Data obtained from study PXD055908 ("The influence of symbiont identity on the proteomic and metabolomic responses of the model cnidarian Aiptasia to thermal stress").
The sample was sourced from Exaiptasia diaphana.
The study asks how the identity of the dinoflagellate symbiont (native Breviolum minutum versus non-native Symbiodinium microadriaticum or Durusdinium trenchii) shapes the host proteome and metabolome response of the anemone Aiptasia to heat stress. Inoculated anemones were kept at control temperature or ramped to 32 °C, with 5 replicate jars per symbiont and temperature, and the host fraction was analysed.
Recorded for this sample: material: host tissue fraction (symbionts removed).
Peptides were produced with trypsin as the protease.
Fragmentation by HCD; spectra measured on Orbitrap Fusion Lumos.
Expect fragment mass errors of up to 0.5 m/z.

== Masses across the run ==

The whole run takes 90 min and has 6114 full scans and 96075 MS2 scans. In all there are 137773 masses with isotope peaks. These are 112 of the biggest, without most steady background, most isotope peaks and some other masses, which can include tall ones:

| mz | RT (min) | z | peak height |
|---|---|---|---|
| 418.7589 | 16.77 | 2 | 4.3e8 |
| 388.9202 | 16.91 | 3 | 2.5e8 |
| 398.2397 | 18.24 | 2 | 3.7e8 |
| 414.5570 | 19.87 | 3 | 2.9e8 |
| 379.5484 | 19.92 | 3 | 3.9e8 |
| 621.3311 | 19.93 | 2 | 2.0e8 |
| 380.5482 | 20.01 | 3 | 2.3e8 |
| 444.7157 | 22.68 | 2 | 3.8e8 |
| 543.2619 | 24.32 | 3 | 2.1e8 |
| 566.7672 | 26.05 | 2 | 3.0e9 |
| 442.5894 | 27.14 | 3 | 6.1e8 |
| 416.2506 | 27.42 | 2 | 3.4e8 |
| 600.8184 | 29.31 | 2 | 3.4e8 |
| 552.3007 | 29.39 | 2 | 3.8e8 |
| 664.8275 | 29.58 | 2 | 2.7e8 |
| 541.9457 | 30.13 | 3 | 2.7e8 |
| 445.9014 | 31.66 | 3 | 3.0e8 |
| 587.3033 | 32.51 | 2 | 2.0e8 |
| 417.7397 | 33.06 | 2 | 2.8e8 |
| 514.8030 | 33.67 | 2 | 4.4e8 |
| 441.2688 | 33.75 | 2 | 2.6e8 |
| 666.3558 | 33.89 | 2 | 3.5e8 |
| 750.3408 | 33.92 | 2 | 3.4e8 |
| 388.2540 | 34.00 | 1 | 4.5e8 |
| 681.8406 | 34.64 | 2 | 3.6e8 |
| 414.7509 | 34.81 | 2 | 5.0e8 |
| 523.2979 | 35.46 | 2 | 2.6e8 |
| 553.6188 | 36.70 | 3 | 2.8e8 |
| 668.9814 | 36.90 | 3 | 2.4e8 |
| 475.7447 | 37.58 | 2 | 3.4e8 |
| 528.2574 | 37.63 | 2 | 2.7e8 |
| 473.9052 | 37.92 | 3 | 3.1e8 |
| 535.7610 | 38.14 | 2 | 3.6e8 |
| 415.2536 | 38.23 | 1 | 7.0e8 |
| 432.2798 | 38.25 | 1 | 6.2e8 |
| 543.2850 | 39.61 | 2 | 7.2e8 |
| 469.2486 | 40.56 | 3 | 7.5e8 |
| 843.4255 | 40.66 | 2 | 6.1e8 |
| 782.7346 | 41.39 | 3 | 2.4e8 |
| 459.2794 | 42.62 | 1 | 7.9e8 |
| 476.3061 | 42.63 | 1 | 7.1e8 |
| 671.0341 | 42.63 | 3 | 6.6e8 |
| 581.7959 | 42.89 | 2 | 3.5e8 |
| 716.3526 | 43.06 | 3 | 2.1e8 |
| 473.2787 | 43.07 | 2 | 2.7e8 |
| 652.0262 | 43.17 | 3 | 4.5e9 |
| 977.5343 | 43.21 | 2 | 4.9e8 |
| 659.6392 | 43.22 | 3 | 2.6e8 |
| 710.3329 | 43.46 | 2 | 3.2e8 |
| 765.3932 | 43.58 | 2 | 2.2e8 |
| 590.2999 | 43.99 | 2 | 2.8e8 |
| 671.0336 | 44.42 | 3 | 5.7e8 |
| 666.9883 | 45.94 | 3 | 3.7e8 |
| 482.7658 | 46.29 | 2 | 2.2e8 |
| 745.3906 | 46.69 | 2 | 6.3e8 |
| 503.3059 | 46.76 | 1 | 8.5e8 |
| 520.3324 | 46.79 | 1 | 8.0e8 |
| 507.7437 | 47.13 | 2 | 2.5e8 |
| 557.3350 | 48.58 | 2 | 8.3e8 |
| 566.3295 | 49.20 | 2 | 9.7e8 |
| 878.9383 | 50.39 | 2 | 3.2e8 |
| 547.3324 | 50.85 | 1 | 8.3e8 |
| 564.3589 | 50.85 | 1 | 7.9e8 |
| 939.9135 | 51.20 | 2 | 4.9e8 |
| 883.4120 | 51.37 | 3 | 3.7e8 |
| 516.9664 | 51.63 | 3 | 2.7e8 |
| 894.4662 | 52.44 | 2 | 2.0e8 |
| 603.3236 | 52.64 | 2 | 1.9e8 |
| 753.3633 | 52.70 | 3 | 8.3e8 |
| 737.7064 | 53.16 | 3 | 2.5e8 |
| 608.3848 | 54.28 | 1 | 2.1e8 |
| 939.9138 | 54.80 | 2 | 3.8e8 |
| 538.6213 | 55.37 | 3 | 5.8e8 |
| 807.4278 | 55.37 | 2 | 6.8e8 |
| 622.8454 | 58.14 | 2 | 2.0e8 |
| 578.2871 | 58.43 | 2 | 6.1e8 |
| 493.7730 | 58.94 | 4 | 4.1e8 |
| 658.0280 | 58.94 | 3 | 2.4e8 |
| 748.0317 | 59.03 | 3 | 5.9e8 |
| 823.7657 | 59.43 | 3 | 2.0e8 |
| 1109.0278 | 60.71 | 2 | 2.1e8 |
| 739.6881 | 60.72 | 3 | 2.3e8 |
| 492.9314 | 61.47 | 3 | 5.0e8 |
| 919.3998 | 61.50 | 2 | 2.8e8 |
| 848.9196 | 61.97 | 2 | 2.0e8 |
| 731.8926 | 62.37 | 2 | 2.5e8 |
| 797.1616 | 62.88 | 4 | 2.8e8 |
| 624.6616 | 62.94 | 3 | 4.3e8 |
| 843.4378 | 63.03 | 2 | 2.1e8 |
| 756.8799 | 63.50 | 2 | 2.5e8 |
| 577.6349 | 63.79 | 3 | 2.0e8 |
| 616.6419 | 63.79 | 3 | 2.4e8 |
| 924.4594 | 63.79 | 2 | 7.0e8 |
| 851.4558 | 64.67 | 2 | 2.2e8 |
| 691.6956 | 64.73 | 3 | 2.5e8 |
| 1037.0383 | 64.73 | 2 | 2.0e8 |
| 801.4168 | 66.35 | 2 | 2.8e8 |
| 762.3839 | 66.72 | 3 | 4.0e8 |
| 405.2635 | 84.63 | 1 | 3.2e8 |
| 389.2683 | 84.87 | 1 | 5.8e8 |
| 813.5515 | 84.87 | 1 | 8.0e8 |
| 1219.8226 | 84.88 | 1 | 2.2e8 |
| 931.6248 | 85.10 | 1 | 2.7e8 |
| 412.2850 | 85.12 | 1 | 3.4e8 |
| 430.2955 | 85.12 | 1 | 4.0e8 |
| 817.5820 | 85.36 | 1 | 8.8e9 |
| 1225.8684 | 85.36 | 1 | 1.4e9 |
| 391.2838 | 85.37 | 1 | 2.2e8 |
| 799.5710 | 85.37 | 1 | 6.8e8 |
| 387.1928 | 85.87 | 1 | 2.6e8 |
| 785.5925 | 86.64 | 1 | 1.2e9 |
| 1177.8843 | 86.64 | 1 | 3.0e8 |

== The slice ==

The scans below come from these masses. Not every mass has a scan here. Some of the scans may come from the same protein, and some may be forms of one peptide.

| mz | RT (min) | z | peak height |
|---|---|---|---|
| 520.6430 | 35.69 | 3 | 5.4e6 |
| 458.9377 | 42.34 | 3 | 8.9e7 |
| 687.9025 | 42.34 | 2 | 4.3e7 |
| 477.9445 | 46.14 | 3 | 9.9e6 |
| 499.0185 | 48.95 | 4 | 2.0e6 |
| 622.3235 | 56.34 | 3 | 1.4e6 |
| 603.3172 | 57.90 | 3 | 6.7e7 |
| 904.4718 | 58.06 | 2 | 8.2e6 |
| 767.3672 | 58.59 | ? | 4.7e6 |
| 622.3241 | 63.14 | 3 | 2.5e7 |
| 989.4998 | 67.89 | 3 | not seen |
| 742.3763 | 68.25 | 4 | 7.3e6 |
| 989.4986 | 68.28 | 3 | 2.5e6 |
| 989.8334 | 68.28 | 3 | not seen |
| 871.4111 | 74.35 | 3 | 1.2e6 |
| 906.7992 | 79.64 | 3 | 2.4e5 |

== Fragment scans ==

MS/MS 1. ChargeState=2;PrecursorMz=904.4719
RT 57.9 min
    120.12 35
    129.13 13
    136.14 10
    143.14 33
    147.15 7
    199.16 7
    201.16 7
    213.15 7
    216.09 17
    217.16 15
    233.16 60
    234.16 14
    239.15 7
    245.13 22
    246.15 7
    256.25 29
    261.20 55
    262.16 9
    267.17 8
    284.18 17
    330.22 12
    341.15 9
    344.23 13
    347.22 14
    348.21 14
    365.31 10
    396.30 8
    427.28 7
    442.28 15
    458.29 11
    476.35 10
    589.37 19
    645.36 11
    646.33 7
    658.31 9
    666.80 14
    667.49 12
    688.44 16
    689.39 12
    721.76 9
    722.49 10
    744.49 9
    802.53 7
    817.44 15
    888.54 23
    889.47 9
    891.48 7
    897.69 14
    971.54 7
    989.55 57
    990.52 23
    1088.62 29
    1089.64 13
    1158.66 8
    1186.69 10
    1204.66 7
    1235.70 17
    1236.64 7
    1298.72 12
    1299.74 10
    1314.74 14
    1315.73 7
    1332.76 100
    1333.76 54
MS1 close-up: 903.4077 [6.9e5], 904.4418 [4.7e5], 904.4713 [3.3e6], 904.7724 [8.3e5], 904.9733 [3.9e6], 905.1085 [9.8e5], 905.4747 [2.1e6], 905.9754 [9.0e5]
Interpreted peaks:
ion	m/z
y1 +K	147.15
y2 +H	284.18
y3 +G	341.15
y4 +T	442.28
y5 +F	589.37
y6 +V	688.44
y7 +E	817.44
y8 +A	888.54
y9 +T	989.55
y10 +V	1088.62
y11 +F	1235.70
y12 +P	1332.76
y12^2	666.80
b2 +FL	261.20
b3 +S	348.21
b4 +Q	476.35
y1-H2O	129.13
y2-NH3	267.17
y9-H2O	971.54
y12-H2O	1314.74
b3-H2O	330.22
b4-H2O	458.29
b7-NH3	802.53
a2	233.16
y8 iso1	889.47
y9 iso1	990.52
y10 iso1	1089.64
y11 iso1	1236.64
y12 iso1	1333.76
Best candidate: FLSQPFVTAEVFTGHK
ID confidence: 99%
Protein: ATP synthase subunit beta (A0A913WY50)

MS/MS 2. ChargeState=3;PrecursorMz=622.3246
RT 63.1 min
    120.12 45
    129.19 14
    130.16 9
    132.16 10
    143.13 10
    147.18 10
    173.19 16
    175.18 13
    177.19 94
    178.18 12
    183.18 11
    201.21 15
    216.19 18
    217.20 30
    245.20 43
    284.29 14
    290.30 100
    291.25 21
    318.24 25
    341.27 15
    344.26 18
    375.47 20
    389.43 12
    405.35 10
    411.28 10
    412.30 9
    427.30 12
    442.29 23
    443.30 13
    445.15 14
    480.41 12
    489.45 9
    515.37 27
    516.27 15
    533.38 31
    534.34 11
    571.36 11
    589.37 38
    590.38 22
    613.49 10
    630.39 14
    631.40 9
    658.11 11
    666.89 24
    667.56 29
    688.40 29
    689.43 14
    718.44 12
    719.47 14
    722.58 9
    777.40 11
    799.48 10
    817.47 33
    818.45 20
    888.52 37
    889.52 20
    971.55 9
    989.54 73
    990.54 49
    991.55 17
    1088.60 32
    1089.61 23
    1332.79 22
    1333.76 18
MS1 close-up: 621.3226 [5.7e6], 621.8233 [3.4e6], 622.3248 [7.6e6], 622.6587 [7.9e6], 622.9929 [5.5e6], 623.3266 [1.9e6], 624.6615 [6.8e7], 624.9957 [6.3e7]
Relative to scan 1, this peptide measures about 57.02 Da heavier. Shared peaks include that scan's y5, y6, y7, y8, y9, y10, y12 and y12^2. Shifted by that mass: that scan's b2 to 318.24, b3 to 405.35, b4 to 533.38.
Interpreted peaks:
ion	m/z
y1 +K	147.18
y2 +H	284.29
y3 +G	341.27
y4 +T	442.29
y5 +F	589.37
y6 +V	688.40
y7 +E	817.47
y8 +A	888.52
y9 +T	989.54
y10 +V	1088.60
y12 +PF	1332.79
y12^2	666.89
b2 +[+57.0215]-FL	318.24
b3 +S	405.35
b4 +Q	533.38
b5 +P	630.39
b6 +F	777.40
b6^2	389.43
b8^2 +VT	489.45
y1-H2O	129.19
y5-H2O	571.36
y7-H2O	799.48
y9-H2O	971.55
b4-H2O	515.37
b8-H2O^2	480.41
a1	177.19
a2	290.30
y12^3 or y8^2	445.15
imm(F)	120.12
b4 iso1	534.34
y6 iso1	689.43
y7 iso1	818.45
y8 iso1	889.52
y9 iso1	990.54
y10 iso1	1089.61
y12 iso1	1333.76
Best candidate: [+57.0215]-FLSQPFVTAEVFTGHK
ID confidence: 70%
Could also be: something unlisted (prob. 30%)
Protein: ATP synthase subunit beta (A0A913WY50), if the peptide is right

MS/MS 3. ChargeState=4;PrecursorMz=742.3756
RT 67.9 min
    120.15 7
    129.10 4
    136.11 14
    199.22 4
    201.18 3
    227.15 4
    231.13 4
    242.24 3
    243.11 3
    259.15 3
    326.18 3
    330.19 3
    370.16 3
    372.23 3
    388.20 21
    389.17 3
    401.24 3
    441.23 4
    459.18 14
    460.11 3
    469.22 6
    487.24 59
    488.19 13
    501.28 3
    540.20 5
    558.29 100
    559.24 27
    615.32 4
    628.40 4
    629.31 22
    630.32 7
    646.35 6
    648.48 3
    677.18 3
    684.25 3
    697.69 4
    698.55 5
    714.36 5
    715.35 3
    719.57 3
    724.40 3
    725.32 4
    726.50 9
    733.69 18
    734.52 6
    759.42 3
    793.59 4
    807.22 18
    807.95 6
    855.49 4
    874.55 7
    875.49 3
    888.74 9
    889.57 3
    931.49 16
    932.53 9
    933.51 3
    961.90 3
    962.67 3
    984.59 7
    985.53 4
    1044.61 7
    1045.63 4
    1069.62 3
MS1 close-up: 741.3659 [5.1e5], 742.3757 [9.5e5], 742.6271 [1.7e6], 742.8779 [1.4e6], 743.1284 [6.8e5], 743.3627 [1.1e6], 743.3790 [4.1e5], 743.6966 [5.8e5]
Interpreted peaks:
ion	m/z
y4	388.20
y5^2 +E	259.15
y6 +E	646.35
y7 +I	759.42
y8 +D	874.55
y9 +G	931.49
y10 +I	1044.61
b2 +IL	227.15
b9	1069.62
b13^2	733.69
b14^2 +F	807.22
b15^2 +Y	888.74
y1-H2O	129.10
y2-NH3	201.18
y6-H2O	628.40
y6-NH3	629.31
a2	199.22
imm(F)	120.15
imm(Y)	136.11
y4 iso1	389.17
y6-NH3 iso1	630.32
y8 iso1	875.49
y9 iso1	932.53
y10 iso1	1045.63
Best candidate: ILKGEYDHLPEVAFYM[+15.9949]IGDIEEAVAK
ID confidence: 99%
Protein: ATP synthase subunit beta (A0A913WY50)

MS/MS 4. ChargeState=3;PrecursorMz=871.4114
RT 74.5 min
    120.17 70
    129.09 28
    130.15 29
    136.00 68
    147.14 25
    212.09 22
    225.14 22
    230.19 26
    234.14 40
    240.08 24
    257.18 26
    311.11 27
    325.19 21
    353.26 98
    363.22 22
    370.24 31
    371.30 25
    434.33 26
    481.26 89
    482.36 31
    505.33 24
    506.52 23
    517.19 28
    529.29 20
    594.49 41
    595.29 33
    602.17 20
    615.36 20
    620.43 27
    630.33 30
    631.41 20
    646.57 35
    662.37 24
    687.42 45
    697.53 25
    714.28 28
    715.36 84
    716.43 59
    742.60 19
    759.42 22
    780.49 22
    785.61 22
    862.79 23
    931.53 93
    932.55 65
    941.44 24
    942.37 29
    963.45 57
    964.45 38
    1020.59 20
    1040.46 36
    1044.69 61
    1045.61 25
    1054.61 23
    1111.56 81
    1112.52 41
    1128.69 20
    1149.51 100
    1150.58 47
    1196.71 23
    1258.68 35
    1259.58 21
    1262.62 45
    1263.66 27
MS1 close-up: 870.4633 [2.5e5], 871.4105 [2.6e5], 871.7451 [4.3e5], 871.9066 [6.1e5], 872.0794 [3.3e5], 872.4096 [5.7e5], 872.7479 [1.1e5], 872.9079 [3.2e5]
Relative to scan 3, this peptide measures about 354.26 Da lighter. The peaks in common include that scan's y6, y7, y9 and y10. Shifted by that mass: that scan's b9 to 715.36 (b6 here).
Interpreted peaks:
ion	m/z
y1 +K	147.14
y5	517.19
y6 +E	646.57
y7 +I	759.42
y9 +GD	931.53
y10 +I	1044.69
b5	602.17
b6 +L	715.36
b8 +PE	941.44
b9 +V	1040.46
b10 +A	1111.56
b11 +F	1258.68
y1-H2O	129.09
y1-NH3	130.15
y4-H2O	370.24
y13-H2O^2 or y7-NH3	742.60
imm(F)	120.17
imm(Y)	136.00
y9 iso1	932.55
y10 iso1	1045.61
b10 iso1	1112.52
b11 iso1	1259.58
Best candidate: GEYDHLPEVAFYM[+15.9949]IGDIEEAVAK
ID confidence: 99%
Protein: ATP synthase subunit beta (A0A913WY50)

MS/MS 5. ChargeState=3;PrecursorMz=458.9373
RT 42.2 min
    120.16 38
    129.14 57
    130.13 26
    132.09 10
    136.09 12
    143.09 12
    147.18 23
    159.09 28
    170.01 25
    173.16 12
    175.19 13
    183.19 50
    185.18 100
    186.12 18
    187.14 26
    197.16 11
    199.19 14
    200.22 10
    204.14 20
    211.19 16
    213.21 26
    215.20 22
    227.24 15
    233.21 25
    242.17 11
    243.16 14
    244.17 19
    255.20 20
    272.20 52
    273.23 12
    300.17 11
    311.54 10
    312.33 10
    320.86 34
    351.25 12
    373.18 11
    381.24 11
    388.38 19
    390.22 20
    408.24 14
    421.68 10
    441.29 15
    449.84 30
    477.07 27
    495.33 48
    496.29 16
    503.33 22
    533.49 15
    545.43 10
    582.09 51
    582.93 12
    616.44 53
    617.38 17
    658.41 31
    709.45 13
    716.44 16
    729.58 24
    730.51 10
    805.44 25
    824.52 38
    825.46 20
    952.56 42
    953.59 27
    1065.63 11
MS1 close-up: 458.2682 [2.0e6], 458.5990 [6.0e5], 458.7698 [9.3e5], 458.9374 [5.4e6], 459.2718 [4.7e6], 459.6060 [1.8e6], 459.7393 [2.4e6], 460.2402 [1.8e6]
Interpreted peaks:
ion	m/z
y1 +K	147.18
y2 +G	204.14
y3 +F	351.25
y4 +G	408.24
y5 +S	495.33
y7 +TI	709.45
y8 +D	824.52
y9 +K	952.56
y9^2	477.07
y10 +L	1065.63
y11^2 +P	582.09
b2 +LV	213.21
y1-H2O	129.14
y2-NH3	187.14
y4-H2O	390.22
a2	185.18
y10^2 or b5-H2O	533.49
imm(F)	120.16
y5 iso1	496.29
y8 iso1	825.46
y9 iso1	953.59
Best candidate: LVPLKDTISGFGK
ID confidence: 99%
Protein: ATP synthase subunit beta (A0A913WY50)

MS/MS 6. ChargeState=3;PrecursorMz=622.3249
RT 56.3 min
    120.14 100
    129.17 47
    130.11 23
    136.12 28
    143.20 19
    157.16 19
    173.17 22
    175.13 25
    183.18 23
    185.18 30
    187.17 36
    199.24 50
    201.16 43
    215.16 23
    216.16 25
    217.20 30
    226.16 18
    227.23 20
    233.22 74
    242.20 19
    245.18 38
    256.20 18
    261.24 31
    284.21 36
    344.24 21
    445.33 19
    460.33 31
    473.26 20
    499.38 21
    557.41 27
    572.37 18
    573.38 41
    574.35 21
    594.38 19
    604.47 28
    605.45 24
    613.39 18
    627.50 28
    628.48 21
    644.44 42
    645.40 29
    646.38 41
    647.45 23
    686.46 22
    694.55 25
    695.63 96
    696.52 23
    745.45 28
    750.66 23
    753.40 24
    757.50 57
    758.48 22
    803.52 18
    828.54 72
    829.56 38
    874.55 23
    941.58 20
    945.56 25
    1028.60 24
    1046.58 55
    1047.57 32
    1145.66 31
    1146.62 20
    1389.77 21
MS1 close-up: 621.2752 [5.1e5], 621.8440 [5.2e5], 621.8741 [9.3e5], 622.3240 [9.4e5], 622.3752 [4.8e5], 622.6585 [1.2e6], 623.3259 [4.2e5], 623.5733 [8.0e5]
Compared with scan 1, this peptide measures about 57.02 Da heavier. The peaks in common include scan 1's b2. Moved by the same mass: that scan's y4 to 499.38, y5 to 646.38, y6 to 745.45, y7 to 874.55, y8 to 945.56.
Interpreted peaks:
ion	m/z
y4	499.38
y5 +F	646.38
y6 +V	745.45
y7 +E	874.55
y8 +A	945.56
y8^2	473.26
y9 +T	1046.58
y10 +V	1145.66
y12 +PF	1389.77
y12^2	695.63
b2 +FL	261.24
y1-H2O	129.17
y9-H2O	1028.60
y12-H2O^2	686.46
y13-H2O^2	750.66
a2	233.22
b5 or y10^2	573.38
imm(F)	120.14
y5 iso1	647.45
y9 iso1	1047.57
y10 iso1	1146.62
Best candidate: FLSQPFVTAEVFTGH[+57.0215]K
ID confidence: 50%
Could also be: something unlisted (prob. 50%)
Protein: ATP synthase subunit beta (A0A913WY50), if the peptide is right

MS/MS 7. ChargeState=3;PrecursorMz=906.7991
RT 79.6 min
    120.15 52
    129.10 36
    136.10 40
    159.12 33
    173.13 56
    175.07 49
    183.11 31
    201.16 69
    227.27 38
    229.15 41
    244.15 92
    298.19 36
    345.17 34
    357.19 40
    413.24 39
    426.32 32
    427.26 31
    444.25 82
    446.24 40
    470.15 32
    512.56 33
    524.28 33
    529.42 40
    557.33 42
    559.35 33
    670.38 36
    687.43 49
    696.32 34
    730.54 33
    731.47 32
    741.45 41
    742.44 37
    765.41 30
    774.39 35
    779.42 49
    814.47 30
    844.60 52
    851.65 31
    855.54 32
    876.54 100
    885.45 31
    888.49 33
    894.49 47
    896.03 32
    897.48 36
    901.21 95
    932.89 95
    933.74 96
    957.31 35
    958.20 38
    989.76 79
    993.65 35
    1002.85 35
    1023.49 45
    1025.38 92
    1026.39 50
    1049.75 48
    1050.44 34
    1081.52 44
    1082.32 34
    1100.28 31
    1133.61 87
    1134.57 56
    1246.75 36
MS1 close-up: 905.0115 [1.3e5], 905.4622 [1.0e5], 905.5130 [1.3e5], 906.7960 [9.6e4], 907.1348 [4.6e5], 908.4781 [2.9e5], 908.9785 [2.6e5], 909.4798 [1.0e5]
Interpreted peaks:
ion	m/z
y1 +R	175.07
y3 +VA	345.17
y4 +T	446.24
y5 +L	559.35
y6 +K	687.43
y10	1133.61
y11 +L	1246.75
y13^2 +DE[+57.0215]	774.39
y15^2 +GM[+15.9949]	876.54
y16^2 +L	932.89
y17^2 +I	989.76
y18^2 +A	1025.38
y19^2 +I	1081.52
b2 +SL	201.16
b4 +QD	444.25
b5 +I	557.33
b6 +I	670.38
b7 +A	741.45
a2	173.13
y10 iso1	1134.57
Best candidate: SLQDIIAILGM[+15.9949]DE[+57.0215]LSEDDKLTVAR
ID confidence: 40%
Could also be: SLQDIIAILGM[+15.9949]D[+57.0215]ELSEDDKLTVAR (prob. 30%); something unlisted (prob. 30%)
Protein: ATP synthase subunit beta (A0A913WY50), if the peptide is right

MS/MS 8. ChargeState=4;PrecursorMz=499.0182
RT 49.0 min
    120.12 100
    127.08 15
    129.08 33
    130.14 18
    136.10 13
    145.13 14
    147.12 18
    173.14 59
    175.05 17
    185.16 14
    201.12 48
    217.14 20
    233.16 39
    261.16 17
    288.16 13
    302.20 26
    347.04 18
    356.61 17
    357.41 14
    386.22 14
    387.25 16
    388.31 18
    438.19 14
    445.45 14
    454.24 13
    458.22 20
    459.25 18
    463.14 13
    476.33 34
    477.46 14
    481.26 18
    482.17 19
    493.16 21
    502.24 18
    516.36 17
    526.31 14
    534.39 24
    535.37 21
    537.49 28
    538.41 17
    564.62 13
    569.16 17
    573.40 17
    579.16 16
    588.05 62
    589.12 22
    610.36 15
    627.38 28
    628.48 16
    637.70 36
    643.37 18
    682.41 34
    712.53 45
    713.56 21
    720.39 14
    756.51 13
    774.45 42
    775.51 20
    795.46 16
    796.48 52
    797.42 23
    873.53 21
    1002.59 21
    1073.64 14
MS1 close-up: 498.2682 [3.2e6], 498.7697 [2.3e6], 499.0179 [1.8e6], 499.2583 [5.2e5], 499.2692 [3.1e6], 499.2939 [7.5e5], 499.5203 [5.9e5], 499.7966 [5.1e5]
Relative to scan 1, this peptide measures about 185.11 Da heavier. Recurring here: that scan's b2, b4 and y1. Moved by the same mass: that scan's y3 to 526.31 (y5 here), y4 to 627.38 (y6 here), y5 to 774.45 (y7 here), y6 to 873.53 (y8 here), y7 to 1002.59 (y9 here).
Interpreted peaks:
ion	m/z
y1 +K	147.12
y5	526.31
y6 +T	627.38
y7 +F	774.45
y8 +V	873.53
y9 +E	1002.59
y10 +A	1073.64
y10^2	537.49
y11^2 +T	588.05
y12^2 +V	637.70
b2 +FL	261.16
b4 +SQ	476.33
b5 +P	573.40
b6 +F	720.39
y1-H2O	129.08
b4-H2O	458.22
a2	233.16
imm(F)	120.12
b4 iso1	477.46
y7 iso1	775.51
Best candidate: FLSQPFVTAEVFTGHKGK
ID confidence: 99%
Protein: ATP synthase subunit beta (A0A913WY50)

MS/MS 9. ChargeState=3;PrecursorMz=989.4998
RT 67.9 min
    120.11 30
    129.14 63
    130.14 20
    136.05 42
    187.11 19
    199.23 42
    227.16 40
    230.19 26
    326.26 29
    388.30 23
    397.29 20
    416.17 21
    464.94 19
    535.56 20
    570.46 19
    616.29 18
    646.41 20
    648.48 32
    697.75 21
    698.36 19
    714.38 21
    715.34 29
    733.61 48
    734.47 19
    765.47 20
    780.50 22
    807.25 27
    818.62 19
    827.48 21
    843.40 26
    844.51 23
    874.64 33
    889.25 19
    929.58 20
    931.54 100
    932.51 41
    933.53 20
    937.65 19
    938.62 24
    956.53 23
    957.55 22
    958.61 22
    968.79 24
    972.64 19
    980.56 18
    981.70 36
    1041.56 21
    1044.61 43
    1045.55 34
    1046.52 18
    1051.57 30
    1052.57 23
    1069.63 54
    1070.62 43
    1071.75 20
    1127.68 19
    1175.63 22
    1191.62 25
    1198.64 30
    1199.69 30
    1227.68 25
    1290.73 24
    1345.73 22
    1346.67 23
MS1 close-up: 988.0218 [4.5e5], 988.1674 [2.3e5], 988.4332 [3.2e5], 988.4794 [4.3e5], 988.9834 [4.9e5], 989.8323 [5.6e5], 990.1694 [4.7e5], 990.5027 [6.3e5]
The same neutral mass as scan 3, at another charge and at about the same time. Recurring here: that scan's b9, b13^2, b14^2, y4, y6, y8, y9 and y10.
Interpreted peaks:
ion	m/z
y4	388.30
y6 +EE	646.41
y8 +DI	874.64
y9 +G	931.54
y10 +I	1044.61
y11 +M[+15.9949]	1191.62
b2 +IL	227.16
b8	956.53
b9 +L	1069.63
b9^2	535.56
b11^2 +PE	648.48
b13^2 +VA	733.61
b14^2 +F	807.25
y1-H2O	129.14
y15-H2O^2	827.48
b8-H2O	938.62
b9-H2O	1051.57
a2	199.23
imm(F)	120.11
imm(Y)	136.05
y9 iso1	932.51
y10 iso1	1045.55
b9 iso1	1070.62
Best candidate: ILKGEYDHLPEVAFYM[+15.9949]IGDIEEAVAK
ID confidence: 99%
Protein: ATP synthase subunit beta (A0A913WY50)

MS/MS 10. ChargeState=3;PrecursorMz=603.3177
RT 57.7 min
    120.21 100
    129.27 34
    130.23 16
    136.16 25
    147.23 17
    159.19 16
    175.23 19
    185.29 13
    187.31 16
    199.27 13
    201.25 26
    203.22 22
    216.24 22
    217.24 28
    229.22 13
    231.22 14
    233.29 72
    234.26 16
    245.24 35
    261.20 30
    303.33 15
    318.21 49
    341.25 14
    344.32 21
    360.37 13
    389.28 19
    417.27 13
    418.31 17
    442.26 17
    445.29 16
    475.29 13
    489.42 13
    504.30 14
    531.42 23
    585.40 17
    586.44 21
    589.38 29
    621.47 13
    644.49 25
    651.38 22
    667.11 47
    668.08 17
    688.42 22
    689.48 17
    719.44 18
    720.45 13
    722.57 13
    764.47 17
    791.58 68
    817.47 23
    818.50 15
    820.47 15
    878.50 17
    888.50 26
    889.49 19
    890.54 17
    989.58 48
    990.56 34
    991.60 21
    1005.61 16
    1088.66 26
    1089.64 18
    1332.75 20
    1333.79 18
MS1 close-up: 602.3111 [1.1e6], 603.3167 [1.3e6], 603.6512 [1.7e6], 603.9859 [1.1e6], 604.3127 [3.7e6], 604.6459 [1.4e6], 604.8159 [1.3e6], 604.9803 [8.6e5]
The same neutral mass as scan 1, at another charge and at about the same time. Shared peaks include that scan's y5, y6, y7, y8, y9, y10, y12 and y12^2.
Interpreted peaks:
ion	m/z
y1 +K	147.23
y3 +GH	341.25
y4 +T	442.26
y5 +F	589.38
y6 +V	688.42
y7 +E	817.47
y8 +A	888.50
y9 +T	989.58
y10 +V	1088.66
y12 +PF	1332.75
y12^2	667.11
b2 +FL	261.20
y1-H2O	129.27
a2	233.29
imm(F)	120.21
y7 iso1	818.50
y8 iso1	889.49
y9 iso1	990.56
y10 iso1	1089.64
y12 iso1	1333.79
Best candidate: FLSQPFVTAEVFTGHK
ID confidence: 99%
Protein: ATP synthase subunit beta (A0A913WY50)

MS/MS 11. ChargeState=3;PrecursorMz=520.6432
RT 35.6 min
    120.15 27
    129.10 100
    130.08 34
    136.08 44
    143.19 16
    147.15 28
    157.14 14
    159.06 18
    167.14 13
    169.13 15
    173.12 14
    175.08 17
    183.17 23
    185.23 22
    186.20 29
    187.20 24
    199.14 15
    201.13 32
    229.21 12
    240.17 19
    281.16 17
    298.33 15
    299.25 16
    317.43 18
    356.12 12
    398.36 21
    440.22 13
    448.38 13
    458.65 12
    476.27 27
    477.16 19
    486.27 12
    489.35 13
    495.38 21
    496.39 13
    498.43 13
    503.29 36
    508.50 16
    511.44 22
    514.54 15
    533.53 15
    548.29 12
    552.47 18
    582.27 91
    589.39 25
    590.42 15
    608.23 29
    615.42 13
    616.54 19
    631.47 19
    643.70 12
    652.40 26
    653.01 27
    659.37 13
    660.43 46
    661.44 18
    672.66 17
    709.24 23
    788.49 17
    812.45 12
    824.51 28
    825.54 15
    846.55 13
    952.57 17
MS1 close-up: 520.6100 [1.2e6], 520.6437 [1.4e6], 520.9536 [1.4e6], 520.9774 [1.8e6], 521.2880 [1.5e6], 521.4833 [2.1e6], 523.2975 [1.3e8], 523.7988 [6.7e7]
Relative to scan 5, this peptide measures about 185.12 Da heavier. The peaks in common include that scan's y1, y8 and y11^2. Moved by the same mass: that scan's b2 to 398.36 (b4 here).
Interpreted peaks:
ion	m/z
y1 +K	147.15
y8	824.51
y11^2 +PLK	582.27
y12^2 +V	631.47
b2 +GK	186.20
b3 +L	299.25
b4 +V	398.36
y1-H2O	129.10
b2-NH3	169.13
b5 or y5	495.38
y10^2 or b10^2	533.53
y9 or b9	952.57
imm(F)	120.15
y8 iso1	825.54
Best candidate: GKLVPLKDTISGFGK
ID confidence: 99%
Protein: ATP synthase subunit beta (A0A913WY50)

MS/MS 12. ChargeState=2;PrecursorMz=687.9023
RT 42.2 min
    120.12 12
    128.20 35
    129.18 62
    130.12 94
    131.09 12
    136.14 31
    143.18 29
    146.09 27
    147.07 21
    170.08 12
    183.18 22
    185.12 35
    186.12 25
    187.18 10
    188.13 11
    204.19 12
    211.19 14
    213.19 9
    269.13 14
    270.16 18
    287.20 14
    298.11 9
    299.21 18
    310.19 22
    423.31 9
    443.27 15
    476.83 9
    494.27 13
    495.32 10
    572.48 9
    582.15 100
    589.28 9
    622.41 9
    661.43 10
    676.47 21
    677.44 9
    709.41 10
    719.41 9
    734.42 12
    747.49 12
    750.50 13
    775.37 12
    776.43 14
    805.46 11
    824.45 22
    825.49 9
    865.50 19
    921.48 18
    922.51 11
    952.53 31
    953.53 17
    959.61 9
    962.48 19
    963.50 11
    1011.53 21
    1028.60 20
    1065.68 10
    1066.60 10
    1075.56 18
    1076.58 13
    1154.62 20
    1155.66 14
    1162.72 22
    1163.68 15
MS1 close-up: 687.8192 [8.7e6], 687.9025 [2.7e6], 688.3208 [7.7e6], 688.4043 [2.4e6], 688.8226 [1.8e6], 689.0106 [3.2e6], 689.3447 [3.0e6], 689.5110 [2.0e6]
Same neutral mass as scan 5, in a different charge state and at about the same time. Recurring here: that scan's y2, y5, y7, y8, y9, y9^2, y10 and y11^2.
Interpreted peaks:
ion	m/z
y2 +GK	204.19
y5 +SGF	495.32
y7 +TI	709.41
y8 +D	824.45
y9 +K	952.53
y9^2	476.83
y10 +L	1065.68
y11 +P	1162.72
y11^2	582.15
b2 +LV	213.19
b3 +P	310.19
b4 +L	423.31
y1-H2O	129.18
y1-NH3	130.12
b7-NH3	750.50
b11-NH3	1154.62
a2	185.12
imm(F)	120.12
y8 iso1	825.49
y9 iso1	953.53
b11-NH3 iso1	1155.66
y11 iso1	1163.68
Best candidate: LVPLKDTISGFGK
ID confidence: 99%
Protein: ATP synthase subunit beta (A0A913WY50)

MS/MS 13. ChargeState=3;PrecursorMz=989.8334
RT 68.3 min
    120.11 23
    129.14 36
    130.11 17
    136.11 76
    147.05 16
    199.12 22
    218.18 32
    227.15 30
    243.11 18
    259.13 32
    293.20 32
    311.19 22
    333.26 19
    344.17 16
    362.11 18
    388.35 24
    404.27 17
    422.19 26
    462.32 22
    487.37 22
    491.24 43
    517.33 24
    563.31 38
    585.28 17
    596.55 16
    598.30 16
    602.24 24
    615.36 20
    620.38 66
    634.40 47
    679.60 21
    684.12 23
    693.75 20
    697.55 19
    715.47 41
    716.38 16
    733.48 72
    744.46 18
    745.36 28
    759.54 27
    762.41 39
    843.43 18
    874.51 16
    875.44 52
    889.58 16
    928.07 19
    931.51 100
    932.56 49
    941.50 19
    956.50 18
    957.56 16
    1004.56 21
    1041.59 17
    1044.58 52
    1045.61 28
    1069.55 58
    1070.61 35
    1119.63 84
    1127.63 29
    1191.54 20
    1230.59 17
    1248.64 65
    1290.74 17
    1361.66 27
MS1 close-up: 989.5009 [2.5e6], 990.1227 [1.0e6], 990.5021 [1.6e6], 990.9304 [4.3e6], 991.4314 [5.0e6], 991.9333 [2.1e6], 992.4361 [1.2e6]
Interpreted peaks:
ion	m/z
y1 +K	147.05
y2 +A	218.18
y4 +AV	388.35
y5 +E	517.33
y5^2	259.13
y7 +IE	759.54
y8 +D	874.51
y9 +G	931.51
y10 +I	1044.58
y11 +M[+15.9949]	1191.54
y11^2	596.55
b2 +IL	227.15
b8	956.50
b9 +L	1069.55
b13^2	733.48
b17^3	679.60
y1-H2O	129.14
y24-H2O^2	1361.66
a2	199.12
a9	1041.59
imm(F)	120.11
imm(Y)	136.11
y9 iso1	932.56
y10 iso1	1045.61
b9 iso1	1070.61
Best candidate: ILKGEYDHLPEVAFYM[+15.9949]IGDIEEAVAK isolated at M+1
ID confidence: 99%
Protein: ATP synthase subunit beta (A0A913WY50)

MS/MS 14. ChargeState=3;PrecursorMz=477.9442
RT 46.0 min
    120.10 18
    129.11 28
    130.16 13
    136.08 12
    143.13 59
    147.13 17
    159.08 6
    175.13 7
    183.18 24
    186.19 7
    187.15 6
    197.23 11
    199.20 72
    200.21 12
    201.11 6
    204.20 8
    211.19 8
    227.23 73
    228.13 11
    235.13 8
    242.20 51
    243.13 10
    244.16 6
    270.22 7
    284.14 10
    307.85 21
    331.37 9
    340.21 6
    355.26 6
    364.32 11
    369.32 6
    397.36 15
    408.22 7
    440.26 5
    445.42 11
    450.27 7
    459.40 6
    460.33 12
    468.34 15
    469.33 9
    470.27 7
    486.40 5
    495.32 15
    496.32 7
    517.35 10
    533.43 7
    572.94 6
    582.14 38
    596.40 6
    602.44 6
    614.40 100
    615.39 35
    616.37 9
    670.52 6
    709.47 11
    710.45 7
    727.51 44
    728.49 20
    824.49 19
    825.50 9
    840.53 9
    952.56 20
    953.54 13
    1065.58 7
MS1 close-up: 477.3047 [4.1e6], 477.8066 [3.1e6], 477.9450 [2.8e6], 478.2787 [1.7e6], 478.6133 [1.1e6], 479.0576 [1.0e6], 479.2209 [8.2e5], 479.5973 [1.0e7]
Against scan 5, the neutral mass is about 57.02 Da heavier. Recurring here: that scan's y1, y2, y4, y5, y7, y9, y10 and y11^2. Moved by the same mass: that scan's b2 to 270.22.
Interpreted peaks:
ion	m/z
y1 +K	147.13
y2 +G	204.20
y4 +GF	408.22
y5 +S	495.32
y7 +TI	709.47
y7^2	355.26
y9 +KD	952.56
y10 +L	1065.58
y10^2	533.43
y11^2 +P	582.14
b2 +[+57.0215]-LV	270.22
y1-H2O	129.11
y2-H2O	186.19
y11-H2O^2	572.94
b8-H2O^2	460.33
a1	143.13
a2	242.20
y8 or b7	824.49
imm(F)	120.10
y9 iso1	953.54
Best candidate: [+57.0215]-LVPLKDTISGFGK
ID confidence: 70%
Could also be: something unlisted (prob. 30%)
Protein: ATP synthase subunit beta (A0A913WY50), if the peptide is right

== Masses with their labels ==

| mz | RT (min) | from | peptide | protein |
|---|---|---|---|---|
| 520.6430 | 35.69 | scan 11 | GKLVPLKDTISGFGK | ATP synthase subunit beta (A0A913WY50) |
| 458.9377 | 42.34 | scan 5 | LVPLKDTISGFGK | ATP synthase subunit beta (A0A913WY50) |
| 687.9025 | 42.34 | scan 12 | LVPLKDTISGFGK | ATP synthase subunit beta (A0A913WY50) |
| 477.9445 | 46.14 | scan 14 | [+57.0215]-LVPLKDTISGFGK (uncertain) | ATP synthase subunit beta (A0A913WY50), if the peptide is right |
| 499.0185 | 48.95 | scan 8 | FLSQPFVTAEVFTGHKGK | ATP synthase subunit beta (A0A913WY50) |
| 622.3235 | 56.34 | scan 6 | FLSQPFVTAEVFTGH[+57.0215]K (uncertain) | ATP synthase subunit beta (A0A913WY50), if the peptide is right |
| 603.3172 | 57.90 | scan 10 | FLSQPFVTAEVFTGHK | ATP synthase subunit beta (A0A913WY50) |
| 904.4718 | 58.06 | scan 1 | FLSQPFVTAEVFTGHK | ATP synthase subunit beta (A0A913WY50) |
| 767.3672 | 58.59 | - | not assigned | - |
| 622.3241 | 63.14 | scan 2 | [+57.0215]-FLSQPFVTAEVFTGHK (uncertain) | ATP synthase subunit beta (A0A913WY50), if the peptide is right |
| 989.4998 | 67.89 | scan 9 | ILKGEYDHLPEVAFYM[+15.9949]IGDIEEAVAK | ATP synthase subunit beta (A0A913WY50) |
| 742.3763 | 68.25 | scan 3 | ILKGEYDHLPEVAFYM[+15.9949]IGDIEEAVAK | ATP synthase subunit beta (A0A913WY50) |
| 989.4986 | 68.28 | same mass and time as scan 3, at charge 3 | ILKGEYDHLPEVAFYM[+15.9949]IGDIEEAVAK | ATP synthase subunit beta (A0A913WY50) |
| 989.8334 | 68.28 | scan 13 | ILKGEYDHLPEVAFYM[+15.9949]IGDIEEAVAK isolated at M+1 | ATP synthase subunit beta (A0A913WY50) |
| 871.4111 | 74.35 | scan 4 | GEYDHLPEVAFYM[+15.9949]IGDIEEAVAK | ATP synthase subunit beta (A0A913WY50) |
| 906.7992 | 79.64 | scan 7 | SLQDIIAILGM[+15.9949]DE[+57.0215]LSEDDKLTVAR (only a guess) | ATP synthase subunit beta (A0A913WY50), if the peptide is right |

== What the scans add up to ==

- Scans 1, 3, 4, 5, 8, 9, 10, 11, 12 and 13: 6 peptides of ATP synthase subunit beta (A0A913WY50). These scans cover residues 475-531 of its 540 residues. Scans 2, 6, 7 and 14 may belong here too.